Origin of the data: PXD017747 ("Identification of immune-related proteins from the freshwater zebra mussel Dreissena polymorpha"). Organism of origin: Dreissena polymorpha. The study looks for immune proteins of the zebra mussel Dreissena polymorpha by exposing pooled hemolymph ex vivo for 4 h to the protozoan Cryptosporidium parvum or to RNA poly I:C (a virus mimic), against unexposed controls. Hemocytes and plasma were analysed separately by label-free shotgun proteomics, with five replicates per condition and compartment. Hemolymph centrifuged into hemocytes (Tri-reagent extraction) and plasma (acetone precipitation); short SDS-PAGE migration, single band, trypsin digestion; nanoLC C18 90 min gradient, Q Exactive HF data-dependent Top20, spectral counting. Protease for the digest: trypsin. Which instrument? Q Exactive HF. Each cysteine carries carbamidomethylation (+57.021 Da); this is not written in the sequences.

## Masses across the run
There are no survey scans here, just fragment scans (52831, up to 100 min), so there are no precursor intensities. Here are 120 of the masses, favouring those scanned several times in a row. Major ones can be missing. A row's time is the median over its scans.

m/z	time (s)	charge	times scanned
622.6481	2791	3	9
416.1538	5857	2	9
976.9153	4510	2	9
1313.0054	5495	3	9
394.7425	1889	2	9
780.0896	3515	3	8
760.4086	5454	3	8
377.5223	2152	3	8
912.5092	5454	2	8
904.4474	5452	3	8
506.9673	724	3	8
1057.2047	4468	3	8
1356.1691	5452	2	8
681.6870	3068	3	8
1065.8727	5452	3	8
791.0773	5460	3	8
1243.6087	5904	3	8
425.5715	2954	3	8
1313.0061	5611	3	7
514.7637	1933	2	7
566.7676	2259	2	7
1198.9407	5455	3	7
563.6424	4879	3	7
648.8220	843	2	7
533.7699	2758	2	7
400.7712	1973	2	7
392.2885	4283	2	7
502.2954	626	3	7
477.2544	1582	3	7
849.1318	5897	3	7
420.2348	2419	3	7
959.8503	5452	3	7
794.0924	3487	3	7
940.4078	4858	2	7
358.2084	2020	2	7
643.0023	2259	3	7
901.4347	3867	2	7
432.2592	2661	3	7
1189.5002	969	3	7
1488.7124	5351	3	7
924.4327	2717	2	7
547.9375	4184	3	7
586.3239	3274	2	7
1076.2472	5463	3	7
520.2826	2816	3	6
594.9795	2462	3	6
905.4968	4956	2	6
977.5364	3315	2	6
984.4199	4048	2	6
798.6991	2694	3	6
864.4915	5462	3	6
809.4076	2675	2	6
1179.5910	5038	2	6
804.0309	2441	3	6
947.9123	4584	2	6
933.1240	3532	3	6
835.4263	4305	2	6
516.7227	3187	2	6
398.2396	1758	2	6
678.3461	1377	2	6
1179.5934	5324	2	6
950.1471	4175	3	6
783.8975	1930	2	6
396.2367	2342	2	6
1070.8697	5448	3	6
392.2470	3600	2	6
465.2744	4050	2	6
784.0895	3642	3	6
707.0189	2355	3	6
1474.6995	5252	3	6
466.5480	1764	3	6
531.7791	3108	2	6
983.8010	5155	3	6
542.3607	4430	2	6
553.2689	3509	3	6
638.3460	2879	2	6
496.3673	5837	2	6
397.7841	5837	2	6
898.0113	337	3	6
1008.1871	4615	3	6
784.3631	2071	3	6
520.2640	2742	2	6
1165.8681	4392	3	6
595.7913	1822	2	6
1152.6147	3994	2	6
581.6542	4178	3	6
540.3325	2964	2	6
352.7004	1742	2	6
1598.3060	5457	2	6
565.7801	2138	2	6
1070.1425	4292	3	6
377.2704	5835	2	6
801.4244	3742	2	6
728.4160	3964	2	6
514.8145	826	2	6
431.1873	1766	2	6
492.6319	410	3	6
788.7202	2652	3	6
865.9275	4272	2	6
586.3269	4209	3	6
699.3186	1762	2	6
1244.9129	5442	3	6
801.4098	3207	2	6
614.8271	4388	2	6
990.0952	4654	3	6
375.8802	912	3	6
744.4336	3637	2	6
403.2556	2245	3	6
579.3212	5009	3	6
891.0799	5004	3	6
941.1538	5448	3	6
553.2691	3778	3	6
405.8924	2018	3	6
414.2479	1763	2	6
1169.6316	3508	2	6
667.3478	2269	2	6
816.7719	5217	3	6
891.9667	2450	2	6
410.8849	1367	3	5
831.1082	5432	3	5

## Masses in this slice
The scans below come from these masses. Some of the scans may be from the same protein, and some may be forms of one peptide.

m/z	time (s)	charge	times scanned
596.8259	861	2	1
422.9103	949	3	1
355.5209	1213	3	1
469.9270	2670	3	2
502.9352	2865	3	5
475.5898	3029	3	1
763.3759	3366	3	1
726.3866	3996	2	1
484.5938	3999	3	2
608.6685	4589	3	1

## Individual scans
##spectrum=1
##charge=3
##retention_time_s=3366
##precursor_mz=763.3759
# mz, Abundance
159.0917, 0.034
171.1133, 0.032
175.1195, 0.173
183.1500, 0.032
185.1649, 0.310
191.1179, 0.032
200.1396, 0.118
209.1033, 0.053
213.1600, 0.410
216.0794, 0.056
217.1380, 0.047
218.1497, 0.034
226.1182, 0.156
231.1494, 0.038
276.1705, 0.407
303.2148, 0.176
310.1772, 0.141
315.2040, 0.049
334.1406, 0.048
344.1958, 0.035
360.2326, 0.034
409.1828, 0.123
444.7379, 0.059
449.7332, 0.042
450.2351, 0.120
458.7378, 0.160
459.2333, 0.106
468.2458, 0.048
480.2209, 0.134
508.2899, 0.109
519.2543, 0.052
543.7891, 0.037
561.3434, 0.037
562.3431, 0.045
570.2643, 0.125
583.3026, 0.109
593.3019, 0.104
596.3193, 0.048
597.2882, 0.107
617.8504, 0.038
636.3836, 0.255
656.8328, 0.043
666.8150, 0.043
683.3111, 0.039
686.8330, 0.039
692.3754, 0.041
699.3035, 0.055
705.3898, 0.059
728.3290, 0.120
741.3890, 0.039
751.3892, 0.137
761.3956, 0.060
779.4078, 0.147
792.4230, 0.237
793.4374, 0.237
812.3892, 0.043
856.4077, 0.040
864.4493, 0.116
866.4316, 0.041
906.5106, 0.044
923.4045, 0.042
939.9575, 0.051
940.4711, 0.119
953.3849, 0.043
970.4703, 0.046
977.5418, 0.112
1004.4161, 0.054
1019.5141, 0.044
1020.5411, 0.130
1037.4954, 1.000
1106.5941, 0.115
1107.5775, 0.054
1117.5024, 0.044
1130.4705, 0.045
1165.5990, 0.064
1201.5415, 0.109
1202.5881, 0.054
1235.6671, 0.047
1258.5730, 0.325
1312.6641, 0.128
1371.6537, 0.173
Fragment ions: y5 (636.3836), y7 +DD (866.4316), y10 +YGD (1201.5415), y11 +G (1258.5730), y12 +L (1371.6537), y17²⁺ (939.9575), b4 (409.1828), b5 +A (480.2209), b6 +L (593.3019), b7 +V (692.3754), b8 +S (779.4078), b9²⁺ +H (458.7378), b11²⁺ +LG (543.7891), y5-NH3²⁺ (310.1772), b8-H2O (761.3956), b9-H2O²⁺ (449.7332), b9-H2O²⁺ M+1 (450.2351)
Possible sequences:
* DGVHALVSHLGYGDDDYRIGK picked at isotope +1	99%

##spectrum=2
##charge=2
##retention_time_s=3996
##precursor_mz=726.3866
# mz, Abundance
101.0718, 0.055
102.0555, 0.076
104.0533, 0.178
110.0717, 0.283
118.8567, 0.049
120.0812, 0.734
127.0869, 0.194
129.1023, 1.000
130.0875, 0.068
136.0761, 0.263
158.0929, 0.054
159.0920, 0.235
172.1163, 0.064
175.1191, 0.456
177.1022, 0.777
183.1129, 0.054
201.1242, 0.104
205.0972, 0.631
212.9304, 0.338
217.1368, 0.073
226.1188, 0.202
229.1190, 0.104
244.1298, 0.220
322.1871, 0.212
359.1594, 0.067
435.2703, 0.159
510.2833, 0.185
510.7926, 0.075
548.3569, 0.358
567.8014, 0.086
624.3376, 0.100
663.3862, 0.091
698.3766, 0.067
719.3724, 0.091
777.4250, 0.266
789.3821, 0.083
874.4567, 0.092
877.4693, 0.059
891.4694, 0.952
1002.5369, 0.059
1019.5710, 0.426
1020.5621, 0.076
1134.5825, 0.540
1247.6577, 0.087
Fragment ions: y1 +R (175.1191), y2 +F (322.1871), y3 +L (435.2703), y4 +L (548.3569), y5 +D (663.3862), y6 +N (777.4250), y7 +N (891.4694), y8 +K (1019.5710), y8²⁺ (510.2833), y9 +D (1134.5825), y9²⁺ (567.8014), y10 +L (1247.6577), y10²⁺ (624.3376), b2 +GF (205.0972), b7 (789.3821), y1-NH3 (158.0929), y7-NH3 (874.4567), y8-NH3 (1002.5369), a2 (177.1022), internal LD-CO (201.1242), internal LD (229.1190), internal DK (244.1298), F immonium (120.0812)
Possible sequences:
* GFLDKNNDLLFR	99%

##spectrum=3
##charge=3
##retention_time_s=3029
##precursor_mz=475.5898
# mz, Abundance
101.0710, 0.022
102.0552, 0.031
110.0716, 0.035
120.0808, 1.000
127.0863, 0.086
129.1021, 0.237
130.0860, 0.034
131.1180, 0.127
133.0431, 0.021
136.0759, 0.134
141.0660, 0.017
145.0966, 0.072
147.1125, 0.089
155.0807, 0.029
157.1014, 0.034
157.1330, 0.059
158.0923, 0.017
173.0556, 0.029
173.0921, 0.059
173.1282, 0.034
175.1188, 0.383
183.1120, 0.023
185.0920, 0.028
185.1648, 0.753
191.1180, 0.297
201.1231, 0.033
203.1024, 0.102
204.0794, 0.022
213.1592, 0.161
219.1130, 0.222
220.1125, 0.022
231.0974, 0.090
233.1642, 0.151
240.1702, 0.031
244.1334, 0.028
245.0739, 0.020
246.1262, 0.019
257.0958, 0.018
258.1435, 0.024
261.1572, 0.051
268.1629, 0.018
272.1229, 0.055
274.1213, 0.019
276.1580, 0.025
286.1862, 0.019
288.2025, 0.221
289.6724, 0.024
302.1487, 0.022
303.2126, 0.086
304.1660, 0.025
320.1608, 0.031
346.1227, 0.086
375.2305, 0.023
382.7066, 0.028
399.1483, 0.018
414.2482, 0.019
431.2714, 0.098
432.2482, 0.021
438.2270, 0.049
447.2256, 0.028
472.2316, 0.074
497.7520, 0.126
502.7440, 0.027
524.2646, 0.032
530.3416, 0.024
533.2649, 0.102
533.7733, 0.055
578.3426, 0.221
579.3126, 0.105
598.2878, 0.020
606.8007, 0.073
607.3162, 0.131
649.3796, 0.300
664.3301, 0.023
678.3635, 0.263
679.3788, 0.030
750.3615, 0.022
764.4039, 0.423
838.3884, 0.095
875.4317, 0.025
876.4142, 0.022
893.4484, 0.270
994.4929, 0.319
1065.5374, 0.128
Fragment ions: y1 +R (175.1188), y2 +K (303.2126), y4 +FQ (578.3426), y4²⁺ (289.6724), y5 +A (649.3796), y6 +D (764.4039), y6²⁺ (382.7066), y7 +E (893.4484), y7²⁺ (447.2256), y8²⁺ +T (497.7520), y9 +A (1065.5374), y9²⁺ (533.2649), y10²⁺ +F (606.8007), b2 +VL (213.1592), b4 +FA (431.2714), b9 (994.4929), y1-NH3 (158.0923), y2-NH3 (286.1862), y3-NH3 (414.2482), y7-H2O (875.4317), y7-NH3 (876.4142), y7-H2O²⁺ (438.2270), y9-H2O²⁺ (524.2646), y10-NH3²⁺ (598.2878), a2 (185.1648), internal AT-CO (145.0966), internal AT-H2O (155.0807), internal AT (173.0921), internal FA-CO (191.1180), internal TE-CO (203.1024), internal FA (219.1130), internal TE (231.0974), internal FAT-H2O (302.1487), internal FAT (320.1608), internal TED (346.1227), Q immonium (101.0710), E immonium (102.0552), F immonium (120.0808)
Possible sequences:
* VLFATEDAFQKR	99%

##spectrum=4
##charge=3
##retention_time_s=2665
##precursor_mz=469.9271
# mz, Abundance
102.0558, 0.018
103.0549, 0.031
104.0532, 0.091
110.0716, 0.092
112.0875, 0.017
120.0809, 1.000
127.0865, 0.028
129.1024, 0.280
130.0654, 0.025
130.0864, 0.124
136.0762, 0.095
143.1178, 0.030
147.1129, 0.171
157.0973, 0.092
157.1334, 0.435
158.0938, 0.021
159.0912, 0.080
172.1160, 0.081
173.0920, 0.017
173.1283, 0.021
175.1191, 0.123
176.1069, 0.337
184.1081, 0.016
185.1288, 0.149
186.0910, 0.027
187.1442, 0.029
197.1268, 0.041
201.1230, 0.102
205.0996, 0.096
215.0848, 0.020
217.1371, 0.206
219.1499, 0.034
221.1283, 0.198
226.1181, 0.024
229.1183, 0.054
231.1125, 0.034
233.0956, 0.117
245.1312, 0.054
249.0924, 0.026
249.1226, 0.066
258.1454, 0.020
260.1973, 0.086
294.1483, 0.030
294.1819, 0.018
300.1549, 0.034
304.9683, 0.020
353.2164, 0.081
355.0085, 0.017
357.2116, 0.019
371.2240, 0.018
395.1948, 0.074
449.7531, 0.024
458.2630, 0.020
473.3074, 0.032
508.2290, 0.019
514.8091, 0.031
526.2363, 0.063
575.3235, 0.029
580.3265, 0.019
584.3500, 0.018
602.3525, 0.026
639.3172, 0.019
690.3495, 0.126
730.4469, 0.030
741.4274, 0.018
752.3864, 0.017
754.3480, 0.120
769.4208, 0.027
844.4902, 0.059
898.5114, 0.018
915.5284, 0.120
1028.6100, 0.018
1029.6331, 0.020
Fragment ions: y1 +K (147.1129), y2 +L (260.1973), y4 +NV (473.3074), y5 +E (602.3525), y6 +K (730.4469), y7 +N (844.4902), y8 +A (915.5284), y8²⁺ (458.2630), y9 +I (1028.6100), y9²⁺ (514.8091), y10²⁺ +M (580.3265), b2 +FT (249.1226), y1-H2O (129.1024), y1-NH3 (130.0864), y6-NH3²⁺ (357.2116), y8-NH3²⁺ (449.7531), b2-H2O (231.1125), a2 (221.1283), E immonium (102.0558), M immonium (104.0532), F immonium (120.0809)
Possible sequences:
* FTMIANKENVLK	99%
Probably co-isolated: ALDLMTM(ox)K/2 at m/z 469.74, with b2 (185.1288), y2 (294.1483), b3 (300.1549), y3 (395.1948), y4 (526.2363), y5 (639.3172), y6 (754.3480)

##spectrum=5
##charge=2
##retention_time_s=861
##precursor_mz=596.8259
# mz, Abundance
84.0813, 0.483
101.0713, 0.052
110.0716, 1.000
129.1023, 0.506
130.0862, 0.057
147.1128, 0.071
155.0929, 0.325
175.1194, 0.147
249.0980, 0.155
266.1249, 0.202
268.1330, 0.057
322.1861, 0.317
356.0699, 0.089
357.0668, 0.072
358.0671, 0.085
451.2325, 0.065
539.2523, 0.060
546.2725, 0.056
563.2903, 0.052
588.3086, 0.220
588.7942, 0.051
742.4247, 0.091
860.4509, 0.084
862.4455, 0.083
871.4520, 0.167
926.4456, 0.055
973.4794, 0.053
Fragment ions: y1 +R (175.1194), y2 +F (322.1861), y3 +E (451.2325), b6 (742.4247), b7 +E (871.4520), precursor-NH3²⁺ (588.3086), K-NH3 immonium (84.0813), Q immonium (101.0713)
Possible sequences:
* KTIQRDEFR	90%

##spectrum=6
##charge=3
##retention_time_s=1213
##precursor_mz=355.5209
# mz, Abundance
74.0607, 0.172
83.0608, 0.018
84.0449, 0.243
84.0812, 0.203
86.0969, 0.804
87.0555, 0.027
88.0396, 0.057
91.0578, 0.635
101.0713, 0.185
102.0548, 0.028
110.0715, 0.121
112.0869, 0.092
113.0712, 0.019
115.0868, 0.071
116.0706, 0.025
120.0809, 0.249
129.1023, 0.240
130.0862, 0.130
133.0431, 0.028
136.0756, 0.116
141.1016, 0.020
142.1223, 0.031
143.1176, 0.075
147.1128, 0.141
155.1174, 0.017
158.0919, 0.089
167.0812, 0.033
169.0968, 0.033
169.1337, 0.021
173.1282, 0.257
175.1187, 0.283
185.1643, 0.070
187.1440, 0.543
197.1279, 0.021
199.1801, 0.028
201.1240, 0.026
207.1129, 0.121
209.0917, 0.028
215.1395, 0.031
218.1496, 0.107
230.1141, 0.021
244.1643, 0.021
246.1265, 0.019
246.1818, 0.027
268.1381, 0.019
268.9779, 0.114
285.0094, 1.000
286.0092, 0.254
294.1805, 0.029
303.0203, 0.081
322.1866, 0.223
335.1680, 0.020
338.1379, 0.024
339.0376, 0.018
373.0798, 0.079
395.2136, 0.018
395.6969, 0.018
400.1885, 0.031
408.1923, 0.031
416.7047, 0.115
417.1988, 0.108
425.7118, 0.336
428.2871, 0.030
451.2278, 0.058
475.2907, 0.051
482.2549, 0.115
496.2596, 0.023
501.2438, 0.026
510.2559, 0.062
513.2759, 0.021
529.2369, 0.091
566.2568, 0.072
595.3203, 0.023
Compared with scan 5, the neutral mass is about 128.10 Da lighter. The peaks in common include that scan's y1, y2 and y3.
Fragment ions: y1 +R (175.1187), y2 +F (322.1866), y3 +E (451.2278), y4 +D (566.2568), y6²⁺ +QR (425.7118), y7²⁺ +I (482.2549), b2 +TI (215.1395), y1-NH3 (158.0919), y6-H2O²⁺ (416.7047), y6-NH3²⁺ (417.1988), b2-H2O (197.1279), a1 (74.0607), a2 (187.1440), internal IQRD (513.2759), internal QRDE (529.2369), E-H2O immonium (84.0449), L/I immonium (86.0969), D immonium (88.0396), Q immonium (101.0713), E immonium (102.0548), R-NH3 immonium (112.0869), F immonium (120.0809)
Possible sequences:
* TIQRDEFR	99%

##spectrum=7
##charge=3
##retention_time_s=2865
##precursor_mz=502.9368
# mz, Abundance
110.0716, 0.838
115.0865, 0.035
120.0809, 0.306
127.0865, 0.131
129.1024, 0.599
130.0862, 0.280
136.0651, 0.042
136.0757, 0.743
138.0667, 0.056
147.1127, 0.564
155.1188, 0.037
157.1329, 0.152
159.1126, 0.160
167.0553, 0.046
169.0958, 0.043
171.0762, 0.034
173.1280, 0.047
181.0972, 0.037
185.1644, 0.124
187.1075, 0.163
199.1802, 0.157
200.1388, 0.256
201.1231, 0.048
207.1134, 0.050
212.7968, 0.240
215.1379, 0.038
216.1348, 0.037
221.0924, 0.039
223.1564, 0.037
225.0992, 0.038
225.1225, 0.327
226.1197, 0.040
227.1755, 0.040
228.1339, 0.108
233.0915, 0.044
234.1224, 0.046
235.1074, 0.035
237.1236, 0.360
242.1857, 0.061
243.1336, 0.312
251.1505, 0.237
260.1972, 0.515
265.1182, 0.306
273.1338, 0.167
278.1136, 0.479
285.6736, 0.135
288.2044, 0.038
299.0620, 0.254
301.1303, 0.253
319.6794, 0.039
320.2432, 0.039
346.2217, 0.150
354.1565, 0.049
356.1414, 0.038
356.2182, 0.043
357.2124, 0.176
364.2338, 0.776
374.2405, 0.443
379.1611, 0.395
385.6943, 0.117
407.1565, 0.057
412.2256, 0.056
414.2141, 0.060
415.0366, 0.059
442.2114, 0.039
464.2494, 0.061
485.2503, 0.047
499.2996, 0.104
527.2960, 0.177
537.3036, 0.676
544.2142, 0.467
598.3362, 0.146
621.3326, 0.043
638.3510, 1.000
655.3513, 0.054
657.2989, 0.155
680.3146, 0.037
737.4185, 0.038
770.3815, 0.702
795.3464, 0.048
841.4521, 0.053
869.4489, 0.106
Fragment ions: y1 +K (147.1127), y2 +I (260.1972), y3 +N (374.2405), y4 +Y (537.3036), y5 +T (638.3510), y5²⁺ (319.6794), y6 +V (737.4185), b2 +LL (227.1755), b3 +H (364.2338), b4 +Y (527.2960), b5 +A (598.3362), b6 +G (655.3513), b7 +D (770.3815), b7²⁺ (385.6943), b8 +V (869.4489), y1-H2O (129.1024), y1-NH3 (130.0862), y2-H2O (242.1857), y3-NH3 (357.2124), b3-H2O (346.2217), a2 (199.1802), a4 (499.2996), a8 (841.4521), internal VT-CO (173.1280), internal NI-CO (200.1388), internal VT (201.1231), internal YA-CO (207.1134), internal LH-CO (223.1564), internal NI (228.1339), internal YA (235.1074), internal TY-CO (237.1236), internal LH (251.1505), internal TY (265.1182), internal HY-CO (273.1338), internal YN (278.1136), internal HY (301.1303), internal TYN (379.1611), internal YAGD (407.1565), internal LHY (414.2141), internal LHYA (485.2503), H immonium (110.0716), Y immonium (136.0757)
Possible sequences:
* LLHYAGDVTYNIK	99%

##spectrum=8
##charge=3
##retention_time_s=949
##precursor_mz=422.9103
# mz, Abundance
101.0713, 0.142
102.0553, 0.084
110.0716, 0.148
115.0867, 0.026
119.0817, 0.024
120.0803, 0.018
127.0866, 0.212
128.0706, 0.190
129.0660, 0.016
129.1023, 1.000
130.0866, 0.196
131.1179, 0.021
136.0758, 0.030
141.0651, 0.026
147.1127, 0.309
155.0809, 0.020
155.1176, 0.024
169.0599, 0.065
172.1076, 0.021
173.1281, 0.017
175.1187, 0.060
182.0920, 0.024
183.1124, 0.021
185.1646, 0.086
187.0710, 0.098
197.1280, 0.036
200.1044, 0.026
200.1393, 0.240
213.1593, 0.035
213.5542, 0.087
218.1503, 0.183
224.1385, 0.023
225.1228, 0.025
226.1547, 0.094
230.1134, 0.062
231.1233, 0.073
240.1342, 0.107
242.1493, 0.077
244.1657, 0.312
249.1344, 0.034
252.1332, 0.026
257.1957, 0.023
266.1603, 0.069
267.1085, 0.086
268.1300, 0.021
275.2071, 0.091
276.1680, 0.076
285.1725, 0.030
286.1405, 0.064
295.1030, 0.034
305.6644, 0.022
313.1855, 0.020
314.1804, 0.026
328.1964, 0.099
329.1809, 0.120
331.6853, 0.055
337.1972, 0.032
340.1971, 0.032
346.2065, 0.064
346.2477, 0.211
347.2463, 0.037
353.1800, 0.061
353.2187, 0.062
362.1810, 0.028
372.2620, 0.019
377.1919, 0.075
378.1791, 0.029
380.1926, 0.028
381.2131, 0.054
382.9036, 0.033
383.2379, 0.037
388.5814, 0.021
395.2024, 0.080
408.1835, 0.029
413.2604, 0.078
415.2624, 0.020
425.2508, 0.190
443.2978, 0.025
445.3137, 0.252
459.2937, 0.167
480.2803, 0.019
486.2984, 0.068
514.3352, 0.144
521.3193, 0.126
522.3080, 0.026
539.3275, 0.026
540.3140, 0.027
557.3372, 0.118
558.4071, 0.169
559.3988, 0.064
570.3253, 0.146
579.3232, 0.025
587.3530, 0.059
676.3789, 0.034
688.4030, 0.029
Fragment ions: y1 +K (147.1127), y2 +A (218.1503), y3 +Q (346.2065), y4 +I (459.2937), y5 +Q (587.3530), y6 +T (688.4030), b2 +KH (266.1603), b3 +E (395.2024), b5 +LA (579.3232), y1-H2O (129.1023), y1-NH3 (130.0866), y2-H2O (200.1393), y3-H2O (328.1964), y3-NH3 (329.1809), y5-NH3 (570.3253), b2-NH3 (249.1344), b3-H2O (377.1919), b3-NH3 (378.1791), b6-H2O²⁺ (331.6853), internal IQA (313.1855), internal HEL-H2O (362.1810), internal HEL (380.1926), Q immonium (101.0713), E immonium (102.0553), H immonium (110.0716)
Possible sequences:
* KHELATQIQAK	99%

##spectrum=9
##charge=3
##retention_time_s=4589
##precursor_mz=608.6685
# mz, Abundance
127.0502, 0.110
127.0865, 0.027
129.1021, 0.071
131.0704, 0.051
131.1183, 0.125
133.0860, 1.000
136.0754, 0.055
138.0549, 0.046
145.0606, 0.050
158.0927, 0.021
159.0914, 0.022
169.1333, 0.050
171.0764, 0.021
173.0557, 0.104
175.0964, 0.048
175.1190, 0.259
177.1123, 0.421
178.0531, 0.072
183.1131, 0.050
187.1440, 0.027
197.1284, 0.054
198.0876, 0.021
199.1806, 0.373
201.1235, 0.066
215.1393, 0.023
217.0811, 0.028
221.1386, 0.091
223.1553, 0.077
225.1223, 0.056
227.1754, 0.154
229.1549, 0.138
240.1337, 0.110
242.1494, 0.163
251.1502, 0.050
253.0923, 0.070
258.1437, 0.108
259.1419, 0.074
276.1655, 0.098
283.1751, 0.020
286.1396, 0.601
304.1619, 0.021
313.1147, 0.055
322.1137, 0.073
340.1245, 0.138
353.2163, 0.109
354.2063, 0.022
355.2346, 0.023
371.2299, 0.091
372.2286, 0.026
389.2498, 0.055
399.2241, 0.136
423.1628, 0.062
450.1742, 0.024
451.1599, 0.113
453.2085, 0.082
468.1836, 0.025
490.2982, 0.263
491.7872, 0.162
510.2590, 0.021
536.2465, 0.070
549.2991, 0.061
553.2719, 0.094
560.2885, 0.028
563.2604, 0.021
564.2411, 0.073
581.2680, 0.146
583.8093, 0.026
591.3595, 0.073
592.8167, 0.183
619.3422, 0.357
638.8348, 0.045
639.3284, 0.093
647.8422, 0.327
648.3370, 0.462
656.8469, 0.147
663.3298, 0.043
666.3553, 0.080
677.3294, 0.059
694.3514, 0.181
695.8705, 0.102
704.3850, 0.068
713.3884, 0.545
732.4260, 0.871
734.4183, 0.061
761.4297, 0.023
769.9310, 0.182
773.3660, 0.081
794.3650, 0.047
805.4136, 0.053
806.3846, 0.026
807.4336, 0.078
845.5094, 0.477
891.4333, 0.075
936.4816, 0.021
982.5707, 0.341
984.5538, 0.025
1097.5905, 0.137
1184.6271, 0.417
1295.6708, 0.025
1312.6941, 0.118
Fragment ions: y1 +R (175.1190), y2 +T (276.1655), y3 +L (389.2498), y4 +T (490.2982), y5 +E (619.3422), y6 +I (732.4260), y7 +I (845.5094), y8 +H (982.5707), y8²⁺ (491.7872), y9 +D (1097.5905), y9²⁺ (549.2991), y10 +S (1184.6271), y10²⁺ (592.8167), y11 +Q (1312.6941), y11²⁺ (656.8469), y12²⁺ +L (713.3884), y13²⁺ +I (769.9310), b2 +GD (173.0557), b3 +I (286.1396), b4 +I (399.2241), y1-NH3 (158.0927), y2-NH3 (259.1419), y3-NH3 (372.2286), y10-H2O²⁺ (583.8093), y11-NH3 (1295.6708), y11-H2O²⁺ (647.8422), y11-NH3²⁺ (648.3370), y12-H2O²⁺ (704.3850), a2 (145.0606), a3 (258.1437), a4 (371.2299), internal TL-CO (187.1440), internal TL-H2O (197.1284), internal II-CO (199.1806), internal TL (215.1393), internal HI-CO (223.1553), internal II (227.1754), internal LQ (242.1494), internal HI (251.1502), internal DH (253.0923), internal SDH-H2O (322.1137), internal SDH (340.1245), internal ILQ (355.2346), internal SDHI (453.2085), internal QSDH (468.1836)
Possible sequences:
* GDIILQSDHIIETLTR	99%

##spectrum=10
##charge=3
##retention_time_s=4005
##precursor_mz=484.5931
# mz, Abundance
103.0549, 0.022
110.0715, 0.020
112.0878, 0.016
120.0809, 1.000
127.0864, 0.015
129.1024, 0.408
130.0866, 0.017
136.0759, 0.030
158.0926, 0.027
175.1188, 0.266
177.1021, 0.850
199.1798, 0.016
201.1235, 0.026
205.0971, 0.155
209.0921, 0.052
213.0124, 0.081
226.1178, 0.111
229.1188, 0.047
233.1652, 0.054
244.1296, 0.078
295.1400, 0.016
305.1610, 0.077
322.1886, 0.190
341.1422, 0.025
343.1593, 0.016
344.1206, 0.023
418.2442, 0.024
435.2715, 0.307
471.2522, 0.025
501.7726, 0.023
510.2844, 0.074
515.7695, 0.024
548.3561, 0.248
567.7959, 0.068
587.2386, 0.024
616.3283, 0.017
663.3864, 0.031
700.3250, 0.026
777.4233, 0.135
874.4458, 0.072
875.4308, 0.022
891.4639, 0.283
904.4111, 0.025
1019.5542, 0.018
Same neutral mass as scan 2, at another charge and at about the same time. Shared peaks include that scan's y3, y4, y5, y6, y7, y8, y8²⁺ and y9²⁺.
Fragment ions: y1 +R (175.1188), y2 +F (322.1886), y3 +L (435.2715), y4 +L (548.3561), y5 +D (663.3864), y6 +N (777.4233), y7 +N (891.4639), y8 +K (1019.5542), y8²⁺ (510.2844), y9²⁺ +D (567.7959), b2 +GF (205.0971), b8 (904.4111), y1-NH3 (158.0926), y2-NH3 (305.1610), y3-NH3 (418.2442), y7-NH3 (874.4458), y8-NH3²⁺ (501.7726), a2 (177.1021), internal LD-CO (201.1235), internal LD (229.1188), internal DK (244.1296), internal NDL (343.1593), internal NND (344.1206), internal LDKN (471.2522), R-NH3 immonium (112.0878), F immonium (120.0809)
Possible sequences:
* GFLDKNNDLLFR	99%

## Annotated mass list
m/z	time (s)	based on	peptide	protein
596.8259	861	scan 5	KTIQRDEFR	Uncharacterized protein (A0A9D4S3Y4)
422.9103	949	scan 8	KHELATQIQAK	Uncharacterized protein (A0A9D4S3Y4)
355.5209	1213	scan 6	TIQRDEFR	Uncharacterized protein (A0A9D4S3Y4)
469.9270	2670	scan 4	FTMIANKENVLK	Uncharacterized protein (A0A9D4S3Y4)
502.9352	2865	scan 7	LLHYAGDVTYNIK	Uncharacterized protein (A0A9D4S3Y4)
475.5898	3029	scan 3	VLFATEDAFQKR	Uncharacterized protein (A0A9D4S3Y4)
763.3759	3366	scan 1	DGVHALVSHLGYGDDDYRIGK picked at isotope +1	Uncharacterized protein (A0A9D4S3Y4)
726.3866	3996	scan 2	GFLDKNNDLLFR	Uncharacterized protein (A0A9D4S3Y4)
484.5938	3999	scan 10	GFLDKNNDLLFR	Uncharacterized protein (A0A9D4S3Y4)
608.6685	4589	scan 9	GDIILQSDHIIETLTR	Uncharacterized protein (A0A9D4S3Y4)

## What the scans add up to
- Scans 1, 2, 3, 4, 5, 6, 7, 8, 9 and 10: 9 peptides of Uncharacterized protein (DPMN_013757, A0A9D4S3Y4). These scans cover residues 166-199, 323-343, 353-375 and 633-660 of its 706 residues.